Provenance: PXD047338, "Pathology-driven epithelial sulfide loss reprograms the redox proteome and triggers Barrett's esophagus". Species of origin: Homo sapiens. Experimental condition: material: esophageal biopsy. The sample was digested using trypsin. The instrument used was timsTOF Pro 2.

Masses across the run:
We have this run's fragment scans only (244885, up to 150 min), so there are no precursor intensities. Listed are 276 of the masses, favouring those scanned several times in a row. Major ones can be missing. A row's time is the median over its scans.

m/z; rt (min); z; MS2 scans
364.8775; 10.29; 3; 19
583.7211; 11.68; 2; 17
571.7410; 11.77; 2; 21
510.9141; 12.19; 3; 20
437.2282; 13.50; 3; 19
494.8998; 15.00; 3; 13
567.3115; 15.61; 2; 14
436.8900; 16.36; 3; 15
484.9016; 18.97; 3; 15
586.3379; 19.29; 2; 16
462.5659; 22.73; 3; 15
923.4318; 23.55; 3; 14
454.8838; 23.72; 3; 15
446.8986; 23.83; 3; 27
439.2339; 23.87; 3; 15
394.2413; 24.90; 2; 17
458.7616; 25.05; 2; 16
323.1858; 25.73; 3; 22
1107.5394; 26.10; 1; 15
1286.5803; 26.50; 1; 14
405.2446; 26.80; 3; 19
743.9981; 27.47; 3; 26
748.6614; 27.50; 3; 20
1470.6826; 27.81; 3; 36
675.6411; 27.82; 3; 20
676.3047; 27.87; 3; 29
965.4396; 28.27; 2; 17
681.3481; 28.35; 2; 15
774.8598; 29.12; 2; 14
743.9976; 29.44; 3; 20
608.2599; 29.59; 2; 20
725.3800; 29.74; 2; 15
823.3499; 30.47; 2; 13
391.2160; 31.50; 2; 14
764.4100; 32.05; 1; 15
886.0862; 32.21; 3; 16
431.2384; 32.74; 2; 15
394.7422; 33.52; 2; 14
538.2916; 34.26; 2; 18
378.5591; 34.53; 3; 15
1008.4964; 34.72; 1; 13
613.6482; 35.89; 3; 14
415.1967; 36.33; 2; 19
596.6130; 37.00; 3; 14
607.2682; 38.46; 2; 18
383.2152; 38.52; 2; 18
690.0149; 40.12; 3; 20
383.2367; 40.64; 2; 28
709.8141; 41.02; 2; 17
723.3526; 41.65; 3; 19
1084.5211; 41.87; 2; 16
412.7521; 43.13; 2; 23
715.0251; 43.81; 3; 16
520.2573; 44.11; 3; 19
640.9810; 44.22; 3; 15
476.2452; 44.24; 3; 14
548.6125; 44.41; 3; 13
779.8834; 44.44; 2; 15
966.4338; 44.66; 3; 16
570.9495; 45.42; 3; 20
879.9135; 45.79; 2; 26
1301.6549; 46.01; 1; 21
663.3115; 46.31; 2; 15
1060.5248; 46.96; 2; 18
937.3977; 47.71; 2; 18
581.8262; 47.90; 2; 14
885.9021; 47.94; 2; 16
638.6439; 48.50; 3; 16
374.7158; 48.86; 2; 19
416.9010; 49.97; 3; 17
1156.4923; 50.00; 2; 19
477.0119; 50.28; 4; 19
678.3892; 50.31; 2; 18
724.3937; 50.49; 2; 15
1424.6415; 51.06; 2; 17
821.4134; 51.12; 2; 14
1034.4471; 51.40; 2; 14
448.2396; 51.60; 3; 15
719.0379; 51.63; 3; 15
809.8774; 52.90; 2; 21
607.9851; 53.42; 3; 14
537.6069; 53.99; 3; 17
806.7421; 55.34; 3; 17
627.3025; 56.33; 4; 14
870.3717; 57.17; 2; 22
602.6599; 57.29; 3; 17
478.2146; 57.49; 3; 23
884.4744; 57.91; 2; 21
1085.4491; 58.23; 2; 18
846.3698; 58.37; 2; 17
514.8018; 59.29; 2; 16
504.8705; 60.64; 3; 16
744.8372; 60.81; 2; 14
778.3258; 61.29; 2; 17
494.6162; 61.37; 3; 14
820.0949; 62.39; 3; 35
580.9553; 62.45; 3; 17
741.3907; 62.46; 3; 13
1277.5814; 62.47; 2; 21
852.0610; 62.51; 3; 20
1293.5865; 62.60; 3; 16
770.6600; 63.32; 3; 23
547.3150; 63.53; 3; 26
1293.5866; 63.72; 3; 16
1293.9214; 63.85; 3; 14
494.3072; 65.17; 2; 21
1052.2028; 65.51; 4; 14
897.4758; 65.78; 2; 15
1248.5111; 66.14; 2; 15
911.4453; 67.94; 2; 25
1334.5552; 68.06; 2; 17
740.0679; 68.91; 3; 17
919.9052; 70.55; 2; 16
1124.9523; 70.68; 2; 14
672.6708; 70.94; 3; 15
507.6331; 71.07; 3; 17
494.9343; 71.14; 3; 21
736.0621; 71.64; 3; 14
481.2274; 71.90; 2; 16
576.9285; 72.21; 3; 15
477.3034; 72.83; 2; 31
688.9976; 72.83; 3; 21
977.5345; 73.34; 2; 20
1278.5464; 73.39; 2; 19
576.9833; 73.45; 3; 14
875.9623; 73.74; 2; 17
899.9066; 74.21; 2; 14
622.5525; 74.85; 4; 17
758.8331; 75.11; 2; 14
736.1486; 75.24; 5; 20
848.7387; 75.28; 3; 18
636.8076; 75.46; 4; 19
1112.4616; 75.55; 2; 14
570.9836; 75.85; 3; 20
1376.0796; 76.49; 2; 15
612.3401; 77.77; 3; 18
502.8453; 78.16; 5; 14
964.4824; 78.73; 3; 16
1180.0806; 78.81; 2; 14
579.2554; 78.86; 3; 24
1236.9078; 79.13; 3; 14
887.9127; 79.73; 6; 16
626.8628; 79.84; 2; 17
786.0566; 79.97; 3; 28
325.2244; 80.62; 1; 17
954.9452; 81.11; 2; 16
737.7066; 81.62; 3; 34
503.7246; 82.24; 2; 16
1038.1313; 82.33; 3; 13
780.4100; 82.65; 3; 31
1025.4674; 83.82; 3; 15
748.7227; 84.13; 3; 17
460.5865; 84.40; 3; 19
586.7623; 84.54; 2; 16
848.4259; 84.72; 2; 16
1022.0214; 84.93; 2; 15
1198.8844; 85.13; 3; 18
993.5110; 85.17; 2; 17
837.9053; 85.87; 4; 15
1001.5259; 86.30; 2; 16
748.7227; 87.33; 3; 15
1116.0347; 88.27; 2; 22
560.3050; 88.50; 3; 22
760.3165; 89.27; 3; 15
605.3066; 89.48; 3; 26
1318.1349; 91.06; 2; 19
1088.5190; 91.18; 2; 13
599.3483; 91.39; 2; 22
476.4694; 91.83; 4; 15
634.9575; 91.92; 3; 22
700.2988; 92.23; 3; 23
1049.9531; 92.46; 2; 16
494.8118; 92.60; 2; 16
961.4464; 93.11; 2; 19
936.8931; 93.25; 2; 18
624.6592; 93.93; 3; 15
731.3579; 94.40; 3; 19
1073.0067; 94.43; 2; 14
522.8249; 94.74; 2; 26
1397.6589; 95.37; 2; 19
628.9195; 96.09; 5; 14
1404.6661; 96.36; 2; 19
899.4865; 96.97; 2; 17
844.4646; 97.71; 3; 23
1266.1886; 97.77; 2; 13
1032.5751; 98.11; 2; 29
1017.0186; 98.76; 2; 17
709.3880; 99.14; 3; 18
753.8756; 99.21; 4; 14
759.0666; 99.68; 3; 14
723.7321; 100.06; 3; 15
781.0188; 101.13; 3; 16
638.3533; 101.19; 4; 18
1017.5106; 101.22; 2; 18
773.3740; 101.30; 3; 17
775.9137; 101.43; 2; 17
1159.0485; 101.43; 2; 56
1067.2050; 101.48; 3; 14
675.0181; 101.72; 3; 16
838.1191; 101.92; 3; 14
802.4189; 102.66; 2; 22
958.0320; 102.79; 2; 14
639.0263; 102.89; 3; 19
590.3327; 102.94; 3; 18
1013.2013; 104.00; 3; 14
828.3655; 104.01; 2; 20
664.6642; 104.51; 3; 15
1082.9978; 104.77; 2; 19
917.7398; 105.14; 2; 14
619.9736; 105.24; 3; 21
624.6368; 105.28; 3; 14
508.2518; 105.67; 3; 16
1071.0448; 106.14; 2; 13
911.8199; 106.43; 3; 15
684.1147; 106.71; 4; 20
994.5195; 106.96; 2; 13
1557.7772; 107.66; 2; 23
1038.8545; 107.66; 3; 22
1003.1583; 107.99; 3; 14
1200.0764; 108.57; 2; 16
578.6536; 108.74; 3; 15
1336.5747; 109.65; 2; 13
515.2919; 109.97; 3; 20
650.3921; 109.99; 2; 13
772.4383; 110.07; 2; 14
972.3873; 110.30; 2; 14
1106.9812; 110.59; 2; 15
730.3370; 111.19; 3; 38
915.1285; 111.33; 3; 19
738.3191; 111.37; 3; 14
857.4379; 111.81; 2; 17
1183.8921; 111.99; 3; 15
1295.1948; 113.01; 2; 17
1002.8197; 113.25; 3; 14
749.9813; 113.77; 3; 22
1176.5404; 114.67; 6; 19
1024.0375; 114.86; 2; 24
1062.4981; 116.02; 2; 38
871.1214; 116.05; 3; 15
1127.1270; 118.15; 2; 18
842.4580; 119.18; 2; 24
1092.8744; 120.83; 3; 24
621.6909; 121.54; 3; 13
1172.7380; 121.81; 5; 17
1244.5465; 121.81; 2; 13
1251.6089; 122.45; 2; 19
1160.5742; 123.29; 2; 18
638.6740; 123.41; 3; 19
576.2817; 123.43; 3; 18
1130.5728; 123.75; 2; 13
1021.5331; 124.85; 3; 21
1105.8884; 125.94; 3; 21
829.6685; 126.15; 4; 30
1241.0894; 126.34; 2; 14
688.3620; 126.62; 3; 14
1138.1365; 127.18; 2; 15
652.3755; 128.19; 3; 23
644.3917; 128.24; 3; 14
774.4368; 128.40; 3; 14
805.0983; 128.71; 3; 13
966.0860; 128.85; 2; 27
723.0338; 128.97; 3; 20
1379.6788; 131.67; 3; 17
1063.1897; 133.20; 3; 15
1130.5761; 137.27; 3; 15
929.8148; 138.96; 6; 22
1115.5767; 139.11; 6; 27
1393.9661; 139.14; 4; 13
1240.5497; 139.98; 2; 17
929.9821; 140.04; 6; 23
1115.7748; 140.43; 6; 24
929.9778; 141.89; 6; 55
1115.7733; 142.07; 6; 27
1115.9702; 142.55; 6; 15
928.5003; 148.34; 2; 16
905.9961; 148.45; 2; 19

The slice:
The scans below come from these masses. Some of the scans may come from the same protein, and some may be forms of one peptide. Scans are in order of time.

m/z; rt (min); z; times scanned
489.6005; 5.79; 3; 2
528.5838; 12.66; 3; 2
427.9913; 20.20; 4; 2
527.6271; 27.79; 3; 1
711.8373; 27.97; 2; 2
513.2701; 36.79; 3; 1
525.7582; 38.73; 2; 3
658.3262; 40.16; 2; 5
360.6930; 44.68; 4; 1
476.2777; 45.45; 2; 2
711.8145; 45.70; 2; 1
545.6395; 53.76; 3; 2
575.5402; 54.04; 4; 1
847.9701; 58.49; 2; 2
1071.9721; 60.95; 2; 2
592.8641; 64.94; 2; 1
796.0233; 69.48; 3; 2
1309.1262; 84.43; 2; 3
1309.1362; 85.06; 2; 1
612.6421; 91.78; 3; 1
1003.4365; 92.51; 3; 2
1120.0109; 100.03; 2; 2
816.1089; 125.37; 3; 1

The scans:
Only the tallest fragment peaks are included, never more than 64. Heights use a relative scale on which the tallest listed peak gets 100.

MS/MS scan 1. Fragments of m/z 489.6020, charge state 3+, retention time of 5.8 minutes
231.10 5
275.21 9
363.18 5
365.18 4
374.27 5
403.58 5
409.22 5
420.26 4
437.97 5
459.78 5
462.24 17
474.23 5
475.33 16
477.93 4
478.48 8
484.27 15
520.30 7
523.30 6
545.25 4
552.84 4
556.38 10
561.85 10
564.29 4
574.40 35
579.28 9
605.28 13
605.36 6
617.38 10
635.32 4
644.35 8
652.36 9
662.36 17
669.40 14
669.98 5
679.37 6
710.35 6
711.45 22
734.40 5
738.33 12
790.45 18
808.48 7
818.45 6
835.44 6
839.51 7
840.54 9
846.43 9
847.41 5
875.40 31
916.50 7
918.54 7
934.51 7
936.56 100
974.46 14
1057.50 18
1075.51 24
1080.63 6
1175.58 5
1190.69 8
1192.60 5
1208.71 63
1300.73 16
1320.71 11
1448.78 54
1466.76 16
Top hit: EESGKPGAHVTVKK (99%)
Assignments: 231.10 a2 | 275.21 y2 | 374.27 y3 | 403.58 y12^3+ | 409.22 int(AHVT) | 420.26 y8^2+ | 459.78 y9-H2O^2+ | 462.24 int(PGAHV) | 475.33 y4 | 552.84 y11-NH3^2+ | 556.38 y5-H2O | 574.40 y5 | 711.45 y6 | 738.33 b8-H2O | 839.51 y8 | 875.40 b9-H2O | 918.54 y9-H2O | 936.56 y9 | 974.46 b10-H2O | 1075.51 b11-H2O | 1175.58 b12-NH3 | 1190.69 y12-H2O | 1192.60 b12 | 1208.71 y12 | 1320.71 b13

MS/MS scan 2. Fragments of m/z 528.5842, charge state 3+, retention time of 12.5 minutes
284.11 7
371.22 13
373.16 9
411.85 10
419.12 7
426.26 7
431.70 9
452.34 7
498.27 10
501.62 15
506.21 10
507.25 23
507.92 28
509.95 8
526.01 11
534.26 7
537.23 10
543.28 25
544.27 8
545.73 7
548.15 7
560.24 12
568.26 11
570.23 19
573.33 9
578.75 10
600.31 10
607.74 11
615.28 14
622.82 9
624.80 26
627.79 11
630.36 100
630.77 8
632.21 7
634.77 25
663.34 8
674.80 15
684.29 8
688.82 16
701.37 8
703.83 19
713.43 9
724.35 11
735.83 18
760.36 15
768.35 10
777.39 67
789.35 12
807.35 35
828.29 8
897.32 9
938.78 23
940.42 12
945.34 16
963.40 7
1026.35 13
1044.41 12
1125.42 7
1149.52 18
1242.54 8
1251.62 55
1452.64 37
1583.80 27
Top hit: LKEGDTM[Dioxidation]M[Oxidation]GQQVAK (90%)
Assignments: 506.21 b9^2+ | 507.25 p-CH4SO^3+ | 543.28 b5 | 570.23 b10^2+ | 573.33 y5 | 578.75 y10^2+ | 630.36 y6 | 674.80 b12-H2O^2+ | 703.83 y13-CH4SO^2+ | 735.83 y13^2+ | 760.36 y7-NH3 | 777.39 y7 | 789.35 b7-H2O | 807.35 b7 | 940.42 y8 | 1149.52 y11-CH4SO | 1452.64 y13-H2O

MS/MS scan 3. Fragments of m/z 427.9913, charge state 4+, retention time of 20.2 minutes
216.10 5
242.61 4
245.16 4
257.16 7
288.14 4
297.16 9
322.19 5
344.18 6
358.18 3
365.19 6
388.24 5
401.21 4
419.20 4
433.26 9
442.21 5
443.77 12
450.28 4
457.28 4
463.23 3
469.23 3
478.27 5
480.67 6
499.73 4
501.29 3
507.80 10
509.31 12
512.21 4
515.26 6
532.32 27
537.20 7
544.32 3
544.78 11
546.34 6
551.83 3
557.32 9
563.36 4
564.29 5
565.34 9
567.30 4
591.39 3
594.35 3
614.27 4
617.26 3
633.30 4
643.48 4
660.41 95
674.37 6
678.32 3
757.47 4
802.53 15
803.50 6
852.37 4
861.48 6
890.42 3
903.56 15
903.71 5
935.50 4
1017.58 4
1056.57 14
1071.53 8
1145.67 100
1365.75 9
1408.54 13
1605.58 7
Top hit: KQSGYGGQTK[Methyl]PIFRK (90%)
Assignments: 216.10 int(QS) | 257.16 b2 | 401.21 b4 | 443.77 y7-NH3^2+ | 450.28 y3 | 507.80 y8-NH3^2+ | 546.34 y4-NH3 | 563.36 y4 | 660.41 y5 | 674.37 y12-H2O^2+ | 678.32 b7 | 802.53 y6 | 903.56 y7 | 1145.67 y10 | 1365.75 y12

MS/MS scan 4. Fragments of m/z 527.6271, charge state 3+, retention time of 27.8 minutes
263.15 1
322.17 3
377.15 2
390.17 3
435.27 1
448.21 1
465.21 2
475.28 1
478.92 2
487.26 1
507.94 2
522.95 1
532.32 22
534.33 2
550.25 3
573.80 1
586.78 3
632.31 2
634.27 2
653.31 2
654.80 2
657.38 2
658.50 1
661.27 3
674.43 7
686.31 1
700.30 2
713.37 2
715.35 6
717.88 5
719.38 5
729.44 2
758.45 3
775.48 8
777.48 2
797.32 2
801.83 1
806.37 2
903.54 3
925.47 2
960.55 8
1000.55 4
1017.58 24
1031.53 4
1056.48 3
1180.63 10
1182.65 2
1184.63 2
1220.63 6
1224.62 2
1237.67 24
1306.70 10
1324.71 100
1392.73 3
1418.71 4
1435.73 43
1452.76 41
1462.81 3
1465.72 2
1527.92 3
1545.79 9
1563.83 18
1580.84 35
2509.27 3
Against scan 3, the neutral mass is about 128.08 Da lighter. Moved by the same mass: that scan's y4 to 435.27 (y3 here), y6 to 674.43 (y5 here), y7 to 775.48 (y6 here), y10 to 1017.58 (y9 here), y12 to 1237.67 (y11 here).
Top hit: KQSGYGGQTK[Methyl]PIFR (90%)
Assignments: 435.27 y3 | 532.32 y4 | 573.80 b11^2+ | 674.43 y5 | 717.88 y13-H2O^2+ | 758.45 y6-NH3 | 775.48 y6 | 806.37 b8 | 903.54 y7 | 960.55 y8 | 1000.55 y9-NH3 | 1017.58 y9 | 1031.53 b10-H2O | 1180.63 y10 | 1220.63 y11-NH3 | 1237.67 y11 | 1306.70 y12-H2O | 1324.71 y12 | 1435.73 y13-NH3 | 1452.76 y13 | 1580.84 p

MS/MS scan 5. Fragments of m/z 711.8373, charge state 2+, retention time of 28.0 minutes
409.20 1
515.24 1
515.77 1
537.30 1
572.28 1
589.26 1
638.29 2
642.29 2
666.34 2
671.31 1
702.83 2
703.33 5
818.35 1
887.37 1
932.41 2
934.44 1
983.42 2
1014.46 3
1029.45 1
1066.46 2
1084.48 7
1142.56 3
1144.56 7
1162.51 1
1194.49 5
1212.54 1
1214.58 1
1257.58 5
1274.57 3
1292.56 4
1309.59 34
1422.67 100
Top hit: LPQTSDDEKKDF (99%)
Assignments: 409.20 y3 | 537.30 y4 | 642.29 b6 | 666.34 y5 | 702.83 p-H2O^2+ | 703.33 p-NH3^2+ | 983.42 y8 | 1014.46 b9 | 1066.46 y9-H2O | 1084.48 y9 | 1142.56 b10 | 1212.54 y10 | 1257.58 b11 | 1292.56 y11-NH3 | 1309.59 y11 | 1422.67 p

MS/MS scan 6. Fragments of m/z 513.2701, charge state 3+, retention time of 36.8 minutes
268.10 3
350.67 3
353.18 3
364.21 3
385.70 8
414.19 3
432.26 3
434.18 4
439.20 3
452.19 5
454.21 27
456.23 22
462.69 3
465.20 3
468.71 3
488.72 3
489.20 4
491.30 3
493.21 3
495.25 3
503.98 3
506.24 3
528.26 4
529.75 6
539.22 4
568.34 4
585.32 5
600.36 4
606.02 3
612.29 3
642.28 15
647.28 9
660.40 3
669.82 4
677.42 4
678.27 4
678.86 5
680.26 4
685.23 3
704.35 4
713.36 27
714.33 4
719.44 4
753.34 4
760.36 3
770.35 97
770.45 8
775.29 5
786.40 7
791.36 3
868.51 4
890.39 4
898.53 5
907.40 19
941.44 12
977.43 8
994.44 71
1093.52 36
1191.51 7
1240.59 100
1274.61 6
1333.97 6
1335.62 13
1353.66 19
Top hit: ALIFVSHGAGEHSGR (99%)
Assignments: 439.20 y4-NH3 | 454.21 y9^2+ | 456.23 y4 | 488.72 y10-H2O^2+ | 612.29 y12-NH3^2+ | 753.34 y8-NH3 | 770.35 y8 | 890.39 y9-NH3 | 907.40 y9 | 977.43 y10-NH3 | 994.44 y10 | 1093.52 y11 | 1240.59 y12 | 1353.66 y13

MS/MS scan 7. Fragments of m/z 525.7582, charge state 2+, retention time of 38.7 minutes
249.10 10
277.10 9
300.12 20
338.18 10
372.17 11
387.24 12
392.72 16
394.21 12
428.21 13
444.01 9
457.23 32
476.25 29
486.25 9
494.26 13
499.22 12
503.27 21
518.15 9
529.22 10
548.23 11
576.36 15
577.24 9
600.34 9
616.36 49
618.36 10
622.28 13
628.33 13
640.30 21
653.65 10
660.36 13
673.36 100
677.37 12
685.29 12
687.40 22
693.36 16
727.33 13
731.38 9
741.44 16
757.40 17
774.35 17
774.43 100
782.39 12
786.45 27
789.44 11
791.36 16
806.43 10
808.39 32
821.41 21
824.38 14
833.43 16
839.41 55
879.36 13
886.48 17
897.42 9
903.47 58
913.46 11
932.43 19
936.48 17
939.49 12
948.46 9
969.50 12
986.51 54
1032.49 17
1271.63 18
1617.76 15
Top hit: M[Oxidation]ESALDQLK (99%)
Assignments: 486.25 y4-NH3 | 503.27 y4 | 548.23 b5 | 616.36 y5 | 687.40 y6 | 757.40 y7-NH3 | 774.43 y7 | 903.47 y8

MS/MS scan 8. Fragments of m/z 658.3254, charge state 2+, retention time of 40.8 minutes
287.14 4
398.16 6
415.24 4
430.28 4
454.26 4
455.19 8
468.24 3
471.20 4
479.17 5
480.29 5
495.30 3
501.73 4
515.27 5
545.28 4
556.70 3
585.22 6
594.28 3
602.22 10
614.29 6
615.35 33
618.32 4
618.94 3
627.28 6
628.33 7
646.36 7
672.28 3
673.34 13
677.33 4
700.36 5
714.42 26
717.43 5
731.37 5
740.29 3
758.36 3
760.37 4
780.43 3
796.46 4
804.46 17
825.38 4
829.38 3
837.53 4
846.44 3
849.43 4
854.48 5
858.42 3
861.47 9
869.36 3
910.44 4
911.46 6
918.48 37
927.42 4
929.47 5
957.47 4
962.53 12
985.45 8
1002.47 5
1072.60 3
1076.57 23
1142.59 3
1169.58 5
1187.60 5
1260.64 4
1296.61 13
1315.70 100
Top hit: [Gln->pyro-Glu]-QASQGM[Oxidation]VGQLAAR (90%)
Assignments: 287.14 int(ASQ) | 398.16 b4 | 430.28 y4 | 455.19 b5 | 515.27 y10-NH3^2+ | 594.28 y12-NH3^2+ | 602.22 b6 | 615.35 y6 | 714.42 y7 | 740.29 b8-H2O | 854.48 y9-CH4SO | 861.47 y8 | 918.48 y9 | 1187.60 y12-NH3

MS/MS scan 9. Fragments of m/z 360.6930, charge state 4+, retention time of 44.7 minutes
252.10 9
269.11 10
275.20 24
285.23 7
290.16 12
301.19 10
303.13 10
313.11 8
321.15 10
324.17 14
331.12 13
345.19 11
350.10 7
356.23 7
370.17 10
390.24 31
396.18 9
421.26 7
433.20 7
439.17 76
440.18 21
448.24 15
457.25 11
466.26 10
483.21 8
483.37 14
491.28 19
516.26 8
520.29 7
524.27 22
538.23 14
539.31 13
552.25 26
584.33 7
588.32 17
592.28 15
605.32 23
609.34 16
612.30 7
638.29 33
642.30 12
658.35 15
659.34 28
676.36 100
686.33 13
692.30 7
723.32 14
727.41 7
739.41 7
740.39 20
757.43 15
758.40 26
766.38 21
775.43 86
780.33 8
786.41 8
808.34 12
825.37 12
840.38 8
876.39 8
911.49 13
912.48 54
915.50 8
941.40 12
Top hit: ILDWHVANTDKK (99%)
Assignments: 275.20 y2 | 324.17 b5-H2O^2+ | 331.12 int(NTD) | 390.24 y3 | 439.17 int(DWH) | 491.28 y4 | 552.25 int(LDWH) | 605.32 y5 | 658.35 y6-H2O | 659.34 y6-NH3 | 676.36 y6 | 757.43 y7-H2O | 758.40 y7-NH3 | 775.43 y7 | 912.48 y8

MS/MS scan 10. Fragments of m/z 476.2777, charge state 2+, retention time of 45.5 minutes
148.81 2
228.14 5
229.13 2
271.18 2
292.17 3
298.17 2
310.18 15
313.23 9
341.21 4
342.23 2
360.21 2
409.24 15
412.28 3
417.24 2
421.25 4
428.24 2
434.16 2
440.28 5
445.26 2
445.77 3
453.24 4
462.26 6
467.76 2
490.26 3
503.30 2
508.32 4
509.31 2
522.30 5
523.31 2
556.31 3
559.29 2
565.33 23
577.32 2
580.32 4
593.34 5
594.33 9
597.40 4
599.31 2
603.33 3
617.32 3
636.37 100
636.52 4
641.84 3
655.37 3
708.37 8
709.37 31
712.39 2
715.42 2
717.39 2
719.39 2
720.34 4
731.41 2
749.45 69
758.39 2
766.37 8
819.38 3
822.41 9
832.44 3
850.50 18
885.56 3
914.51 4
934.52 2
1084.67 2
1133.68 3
Top hit: TITLNVYK (75%) or TTILNVYK (15%)
Assignments under the best match: 292.17 y2-H2O | 298.17 b3-H2O | 310.18 y2 | 360.21 y6-H2O^2+ | 409.24 y3 | 417.24 y7-NH3^2+ | 467.76 p-NH3^2+ | 636.37 y5 | 850.50 y7

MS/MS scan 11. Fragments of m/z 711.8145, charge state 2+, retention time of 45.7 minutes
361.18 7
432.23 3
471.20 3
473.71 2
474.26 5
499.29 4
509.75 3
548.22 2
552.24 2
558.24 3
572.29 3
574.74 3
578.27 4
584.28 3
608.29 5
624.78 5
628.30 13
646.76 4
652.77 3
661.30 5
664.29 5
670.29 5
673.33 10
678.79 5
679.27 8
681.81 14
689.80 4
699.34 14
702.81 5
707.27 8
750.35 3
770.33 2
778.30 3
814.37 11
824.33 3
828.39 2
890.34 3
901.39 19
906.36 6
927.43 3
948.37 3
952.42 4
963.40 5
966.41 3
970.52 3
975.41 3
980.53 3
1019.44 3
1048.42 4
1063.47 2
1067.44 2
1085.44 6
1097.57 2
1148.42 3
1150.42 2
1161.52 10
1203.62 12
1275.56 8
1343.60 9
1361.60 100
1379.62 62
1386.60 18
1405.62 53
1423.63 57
Top hit: FNLM[Oxidation]SDAPGDSPR (99%)
Assignments: 628.30 y6 | 699.34 y7 | 702.81 p-H2O^2+ | 707.27 b6-NH3 | 778.30 b7-NH3 | 814.37 y8 | 828.39 b8-CH4SO | 901.39 y9 | 1048.42 y10 | 1161.52 y11 | 1275.56 y12

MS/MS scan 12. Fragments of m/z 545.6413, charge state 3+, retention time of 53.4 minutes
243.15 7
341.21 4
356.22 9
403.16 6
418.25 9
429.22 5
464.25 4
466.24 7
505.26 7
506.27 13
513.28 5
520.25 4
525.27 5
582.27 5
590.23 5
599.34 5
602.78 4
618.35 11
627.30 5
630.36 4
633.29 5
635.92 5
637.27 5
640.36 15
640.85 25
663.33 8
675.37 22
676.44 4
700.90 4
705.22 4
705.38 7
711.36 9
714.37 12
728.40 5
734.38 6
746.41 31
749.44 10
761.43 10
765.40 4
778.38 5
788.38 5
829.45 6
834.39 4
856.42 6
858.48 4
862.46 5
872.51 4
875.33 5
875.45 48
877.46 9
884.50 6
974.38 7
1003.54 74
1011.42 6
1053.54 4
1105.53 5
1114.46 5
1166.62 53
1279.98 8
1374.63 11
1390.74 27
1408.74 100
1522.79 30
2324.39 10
Top hit: LIELYKEAGISKDR (99%)
Assignments: 356.22 b3 | 505.26 y4 | 618.35 y5 | 640.36 y11^2+ | 675.37 y6 | 728.40 y7-H2O | 746.41 y7 | 761.43 y13^2+ | 875.45 y8 | 1003.54 y9 | 1166.62 y10 | 1390.74 y12-H2O | 1408.74 y12

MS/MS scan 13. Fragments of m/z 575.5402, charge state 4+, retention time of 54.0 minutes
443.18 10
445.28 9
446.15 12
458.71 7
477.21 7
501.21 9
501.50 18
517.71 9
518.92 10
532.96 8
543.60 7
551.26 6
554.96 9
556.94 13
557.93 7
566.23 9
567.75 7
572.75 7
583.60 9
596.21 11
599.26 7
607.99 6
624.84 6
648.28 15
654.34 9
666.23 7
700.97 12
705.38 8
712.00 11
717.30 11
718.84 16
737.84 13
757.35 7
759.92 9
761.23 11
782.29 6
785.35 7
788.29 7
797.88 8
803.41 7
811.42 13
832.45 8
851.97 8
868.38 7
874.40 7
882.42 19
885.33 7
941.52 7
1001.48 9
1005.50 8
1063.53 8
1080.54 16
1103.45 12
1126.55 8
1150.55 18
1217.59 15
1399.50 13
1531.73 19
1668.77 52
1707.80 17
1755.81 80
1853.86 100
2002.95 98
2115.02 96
Relative to scan 6, the neutral mass is about 761.34 Da heavier. Moved by the same mass: that scan's y4 to 1217.59 (y10 here), y9 to 1668.77 (y15 here), y10 to 1755.81 (y16 here), y13 to 2115.02 (y19 here).
Top hit: ALIFVSHGAGEHSGRYEELAR (90%)
Assignments: 445.28 b4 | 757.35 y14-H2O^2+ | 1001.48 y18^2+ | 1063.53 y9-NH3 | 1080.54 y9 | 1217.59 y10 | 1531.73 y14 | 1668.77 y15 | 1755.81 y16 | 2115.02 y19

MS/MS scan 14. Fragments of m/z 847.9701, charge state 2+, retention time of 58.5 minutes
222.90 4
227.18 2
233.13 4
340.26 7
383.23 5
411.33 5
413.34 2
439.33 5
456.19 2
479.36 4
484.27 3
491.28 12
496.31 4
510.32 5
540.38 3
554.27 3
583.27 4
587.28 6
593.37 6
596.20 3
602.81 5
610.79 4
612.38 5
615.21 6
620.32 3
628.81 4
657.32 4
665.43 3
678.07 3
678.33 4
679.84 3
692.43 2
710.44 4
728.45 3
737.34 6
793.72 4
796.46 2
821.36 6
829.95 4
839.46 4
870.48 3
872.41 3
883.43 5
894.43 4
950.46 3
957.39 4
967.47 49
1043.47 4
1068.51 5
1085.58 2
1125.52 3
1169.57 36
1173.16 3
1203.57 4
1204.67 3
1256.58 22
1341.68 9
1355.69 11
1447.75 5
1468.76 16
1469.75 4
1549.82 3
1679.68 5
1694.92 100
Top hit: LLIVSTTPYSEKDTK (90%)
Assignments: 227.18 b2 | 340.26 b3 | 411.33 a4 | 439.33 b4 | 491.28 y4 | 620.32 y5 | 628.81 y11^2+ | 678.33 y12^2+ | 710.44 b7-H2O | 728.45 b7 | 839.46 p-NH3^2+ | 950.46 y8-NH3 | 967.47 y8 | 1068.51 y9 | 1169.57 y10 | 1204.67 b11 | 1256.58 y11 | 1355.69 y12 | 1447.75 b13 | 1468.76 y13 | 1694.92 p

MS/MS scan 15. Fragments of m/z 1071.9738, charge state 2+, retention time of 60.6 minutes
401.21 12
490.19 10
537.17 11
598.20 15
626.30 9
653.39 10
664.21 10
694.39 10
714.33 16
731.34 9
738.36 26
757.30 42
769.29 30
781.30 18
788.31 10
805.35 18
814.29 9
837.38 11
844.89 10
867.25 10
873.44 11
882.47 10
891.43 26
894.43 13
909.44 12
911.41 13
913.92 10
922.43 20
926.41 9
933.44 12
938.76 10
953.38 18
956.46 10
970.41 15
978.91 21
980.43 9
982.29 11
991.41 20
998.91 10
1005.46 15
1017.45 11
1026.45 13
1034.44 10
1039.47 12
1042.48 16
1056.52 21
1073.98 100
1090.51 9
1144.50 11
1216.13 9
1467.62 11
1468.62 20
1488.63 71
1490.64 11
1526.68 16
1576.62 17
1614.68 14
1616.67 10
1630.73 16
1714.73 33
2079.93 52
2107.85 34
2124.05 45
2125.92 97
Top hit: SVNEVMEWM[Dioxidation]NNVM[Oxidation]NAQAK (15%) or SVNEVM[Dioxidation]EWMNNVM[Oxidation]NAQAK (10%) or anything else (75%)
Assignments under the best match: 891.43 y8 | 970.41 y16-NH3^2+ | 978.91 y16^2+ | 1005.46 y9 | 1614.68 y13

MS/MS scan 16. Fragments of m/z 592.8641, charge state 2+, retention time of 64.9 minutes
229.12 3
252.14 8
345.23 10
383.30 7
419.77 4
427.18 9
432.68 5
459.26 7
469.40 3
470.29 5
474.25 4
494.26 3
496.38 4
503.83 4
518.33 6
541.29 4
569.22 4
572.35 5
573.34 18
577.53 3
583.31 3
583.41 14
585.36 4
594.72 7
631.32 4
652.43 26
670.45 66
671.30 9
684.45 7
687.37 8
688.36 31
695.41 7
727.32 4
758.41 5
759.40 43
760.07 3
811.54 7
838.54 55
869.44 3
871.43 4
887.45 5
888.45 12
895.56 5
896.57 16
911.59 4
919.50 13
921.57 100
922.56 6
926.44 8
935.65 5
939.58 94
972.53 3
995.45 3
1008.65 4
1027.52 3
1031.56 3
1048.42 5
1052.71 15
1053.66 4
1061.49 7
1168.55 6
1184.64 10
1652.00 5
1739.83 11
Top hit: no reliable match

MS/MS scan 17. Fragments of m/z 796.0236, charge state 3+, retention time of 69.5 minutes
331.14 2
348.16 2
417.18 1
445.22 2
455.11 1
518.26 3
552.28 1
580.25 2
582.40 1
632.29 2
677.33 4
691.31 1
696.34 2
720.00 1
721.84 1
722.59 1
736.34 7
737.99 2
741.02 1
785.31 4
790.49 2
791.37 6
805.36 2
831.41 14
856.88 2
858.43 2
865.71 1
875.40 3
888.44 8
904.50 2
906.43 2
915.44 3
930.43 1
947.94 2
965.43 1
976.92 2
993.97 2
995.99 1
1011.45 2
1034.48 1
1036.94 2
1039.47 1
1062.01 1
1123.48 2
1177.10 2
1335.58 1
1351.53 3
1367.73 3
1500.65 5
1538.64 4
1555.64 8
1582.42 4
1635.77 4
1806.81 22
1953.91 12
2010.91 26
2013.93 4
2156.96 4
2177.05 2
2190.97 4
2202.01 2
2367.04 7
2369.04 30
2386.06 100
Top hit: no peptide assigned

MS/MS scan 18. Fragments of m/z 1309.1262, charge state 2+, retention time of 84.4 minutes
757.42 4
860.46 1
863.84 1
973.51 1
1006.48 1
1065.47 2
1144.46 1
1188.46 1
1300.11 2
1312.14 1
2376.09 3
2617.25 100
Top hit: IQSSPM[Oxidation]TVISEGEGEAVEPVDSIAR (60%) or anything else (40%)
Assignments: 757.42 y7 | 973.51 b9 | 1300.11 p-H2O^2+ | 2376.09 y23 | 2617.25 p

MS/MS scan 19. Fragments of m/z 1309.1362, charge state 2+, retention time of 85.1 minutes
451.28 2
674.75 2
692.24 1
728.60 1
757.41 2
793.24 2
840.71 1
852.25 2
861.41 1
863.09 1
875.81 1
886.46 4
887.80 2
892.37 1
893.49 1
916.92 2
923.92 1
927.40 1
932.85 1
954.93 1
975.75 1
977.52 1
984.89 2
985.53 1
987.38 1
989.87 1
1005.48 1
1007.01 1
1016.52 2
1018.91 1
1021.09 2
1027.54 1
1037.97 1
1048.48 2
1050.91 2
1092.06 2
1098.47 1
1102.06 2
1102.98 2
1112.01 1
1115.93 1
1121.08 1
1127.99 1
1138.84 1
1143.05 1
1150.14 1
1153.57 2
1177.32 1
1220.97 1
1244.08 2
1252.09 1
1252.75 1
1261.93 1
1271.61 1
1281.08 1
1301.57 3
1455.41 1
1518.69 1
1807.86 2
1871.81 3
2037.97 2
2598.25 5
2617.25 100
Top hit: IQSSPM[Oxidation]TVISEGEGEAVEPVDSIAR (60%) or anything else (40%)
Assignments: 757.41 y7 | 886.46 y8 | 985.53 y9 | 1244.08 y24-NH3^2+ | 2617.25 p

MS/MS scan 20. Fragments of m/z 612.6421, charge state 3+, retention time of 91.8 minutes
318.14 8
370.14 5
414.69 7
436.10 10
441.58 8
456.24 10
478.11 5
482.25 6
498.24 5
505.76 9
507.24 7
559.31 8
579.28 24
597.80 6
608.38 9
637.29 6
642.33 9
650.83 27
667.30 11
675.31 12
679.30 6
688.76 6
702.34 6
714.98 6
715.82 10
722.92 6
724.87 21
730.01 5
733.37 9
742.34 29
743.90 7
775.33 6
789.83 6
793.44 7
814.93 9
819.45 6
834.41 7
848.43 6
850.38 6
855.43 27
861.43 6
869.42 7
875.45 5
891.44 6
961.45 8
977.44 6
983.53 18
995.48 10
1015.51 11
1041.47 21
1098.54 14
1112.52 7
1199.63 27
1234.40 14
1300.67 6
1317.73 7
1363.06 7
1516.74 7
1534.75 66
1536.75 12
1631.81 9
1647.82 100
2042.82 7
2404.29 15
Top hit: STLSFTTDKLYAEFGR (99%)
Assignments: 482.25 b9-H2O^2+ | 579.28 y5 | 650.83 y11^2+ | 742.34 y6 | 855.43 y7 | 983.53 y8 | 1098.54 y9 | 1516.74 y13-H2O | 1534.75 y13 | 1647.82 y14

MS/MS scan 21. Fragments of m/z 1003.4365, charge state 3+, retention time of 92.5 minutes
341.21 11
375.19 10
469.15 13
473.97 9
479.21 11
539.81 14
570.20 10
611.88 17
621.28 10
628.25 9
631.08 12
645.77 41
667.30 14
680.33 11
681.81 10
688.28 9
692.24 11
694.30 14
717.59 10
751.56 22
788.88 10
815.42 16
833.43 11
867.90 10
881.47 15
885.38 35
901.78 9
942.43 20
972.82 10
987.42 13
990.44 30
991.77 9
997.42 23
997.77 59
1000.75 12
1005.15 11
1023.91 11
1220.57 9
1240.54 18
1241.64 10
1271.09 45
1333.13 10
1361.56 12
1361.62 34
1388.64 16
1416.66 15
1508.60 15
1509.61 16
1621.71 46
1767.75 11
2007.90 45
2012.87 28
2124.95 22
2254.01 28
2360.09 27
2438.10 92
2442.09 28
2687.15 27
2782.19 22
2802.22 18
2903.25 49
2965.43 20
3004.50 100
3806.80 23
Top hit: STQYM[Oxidation]KEYQDAFLFNELKGETM[Oxidation]DTS (90%)
Assignments: 469.15 y4 | 570.20 y5 | 645.77 b10^2+ | 694.30 y12^2+ | 997.42 b16-H2O^2+ | 997.77 p-NH3^3+ | 1240.54 y11 | 1361.56 b11 | 1508.60 b12 | 1509.61 b12 iso1 | 1621.71 b13 | 2124.95 b17 | 2254.01 y19 | 2687.15 b22 | 2802.22 b23 | 2903.25 b24

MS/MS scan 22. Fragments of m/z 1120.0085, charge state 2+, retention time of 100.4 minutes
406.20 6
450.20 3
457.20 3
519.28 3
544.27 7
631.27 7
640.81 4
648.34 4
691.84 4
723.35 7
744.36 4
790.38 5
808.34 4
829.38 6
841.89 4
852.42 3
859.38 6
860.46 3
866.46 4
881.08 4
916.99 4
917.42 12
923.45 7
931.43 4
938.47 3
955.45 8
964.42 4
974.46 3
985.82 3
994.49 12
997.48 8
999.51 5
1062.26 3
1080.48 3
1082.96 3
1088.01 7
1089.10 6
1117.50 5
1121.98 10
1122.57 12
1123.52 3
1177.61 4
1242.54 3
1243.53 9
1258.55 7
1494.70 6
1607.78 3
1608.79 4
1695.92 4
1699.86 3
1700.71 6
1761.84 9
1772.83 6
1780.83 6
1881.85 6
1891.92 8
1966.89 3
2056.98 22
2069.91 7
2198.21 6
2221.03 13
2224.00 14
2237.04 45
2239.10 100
Top hit: no reliable match

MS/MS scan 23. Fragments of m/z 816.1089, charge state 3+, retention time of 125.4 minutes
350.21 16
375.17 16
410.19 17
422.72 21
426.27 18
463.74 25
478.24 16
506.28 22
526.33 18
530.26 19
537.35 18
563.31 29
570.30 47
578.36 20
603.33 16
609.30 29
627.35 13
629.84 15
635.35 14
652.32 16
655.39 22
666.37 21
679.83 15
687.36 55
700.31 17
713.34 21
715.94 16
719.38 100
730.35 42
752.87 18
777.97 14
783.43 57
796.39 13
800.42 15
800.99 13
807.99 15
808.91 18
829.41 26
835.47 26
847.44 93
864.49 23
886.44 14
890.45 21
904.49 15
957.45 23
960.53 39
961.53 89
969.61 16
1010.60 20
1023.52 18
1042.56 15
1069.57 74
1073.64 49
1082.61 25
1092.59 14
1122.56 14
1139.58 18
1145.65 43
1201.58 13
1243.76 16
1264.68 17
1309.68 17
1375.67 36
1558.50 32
Top hit: NM[Oxidation]LLQNPQLAYALLQAQVVM[Oxidation]R (90%)
Assignments: 375.17 b3 | 426.27 int(ALLQ) | 655.39 y6-CH4SO | 713.34 b6-NH3 | 719.38 y6 | 730.35 b6 | 847.44 y7 | 960.53 y8 | 1122.56 b10-NH3 | 1139.58 b10 | 1309.68 b12-CH4SO

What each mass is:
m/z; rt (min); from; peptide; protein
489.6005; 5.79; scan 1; EESGKPGAHVTVKK; HNRNPA2B1
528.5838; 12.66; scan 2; LKEGDTM[Dioxidation]M[Oxidation]GQQVAK; PTGR1
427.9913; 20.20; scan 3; KQSGYGGQTK[Methyl]PIFRK; RPL36A (or a close relative)
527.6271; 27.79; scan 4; KQSGYGGQTK[Methyl]PIFR; RPL36A (or a close relative)
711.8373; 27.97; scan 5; LPQTSDDEKKDF; SLIRP
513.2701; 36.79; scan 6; ALIFVSHGAGEHSGR; MGLL
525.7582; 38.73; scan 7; M[Oxidation]ESALDQLK; TALDO1
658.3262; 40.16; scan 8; [Gln->pyro-Glu]-QASQGM[Oxidation]VGQLAAR; RUVBL2
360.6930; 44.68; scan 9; ILDWHVANTDKK; TALDO1
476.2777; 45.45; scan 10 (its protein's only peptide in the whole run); TITLNVYK (uncertain); CLEC16A, if the peptide is right (rests on one peptide)
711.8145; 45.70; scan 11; FNLM[Oxidation]SDAPGDSPR; PCDH1
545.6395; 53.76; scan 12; LIELYKEAGISKDR; TALDO1
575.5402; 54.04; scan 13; ALIFVSHGAGEHSGRYEELAR; MGLL
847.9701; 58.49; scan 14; LLIVSTTPYSEKDTK; RUVBL2
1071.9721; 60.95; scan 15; SVNEVMEWM[Dioxidation]NNVM[Oxidation]NAQAK (only a guess); HSPH1, if the peptide is right
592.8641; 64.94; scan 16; unknown; -
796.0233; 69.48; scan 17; unknown; -
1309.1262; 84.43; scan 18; IQSSPM[Oxidation]TVISEGEGEAVEPVDSIAR (uncertain); NHSL1, if the peptide is right
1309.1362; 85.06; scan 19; IQSSPM[Oxidation]TVISEGEGEAVEPVDSIAR (uncertain); NHSL1, if the peptide is right
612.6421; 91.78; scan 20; STLSFTTDKLYAEFGR; TMPRSS11E
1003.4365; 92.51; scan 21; STQYM[Oxidation]KEYQDAFLFNELKGETM[Oxidation]DTS; RUVBL2
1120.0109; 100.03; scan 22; unknown; -
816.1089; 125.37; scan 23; NM[Oxidation]LLQNPQLAYALLQAQVVM[Oxidation]R; CSTF2 (or a close relative)

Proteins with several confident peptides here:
- Scans 3 and 4: 2 peptides of Large ribosomal subunit protein eL42 (RPL36A, P83881). These scans cover residues 44-58 of its 106 residues. Each could also come from a close relative.
- Scans 6 and 13: 2 peptides of Monoglyceride lipase (MGLL, Q99685). These scans cover residues 43-63 of its 303 residues.
- Scans 7, 9 and 12: 3 peptides of Transaldolase (TALDO1, P37837). These scans cover residues 11-19, 125-138 and 193-204 of its 337 residues.
- Scans 8, 14 and 21: 3 peptides of RuvB-like 2 (RUVBL2, Q9Y230). These scans cover residues 41-53, 354-368 and 439-463 of its 463 residues.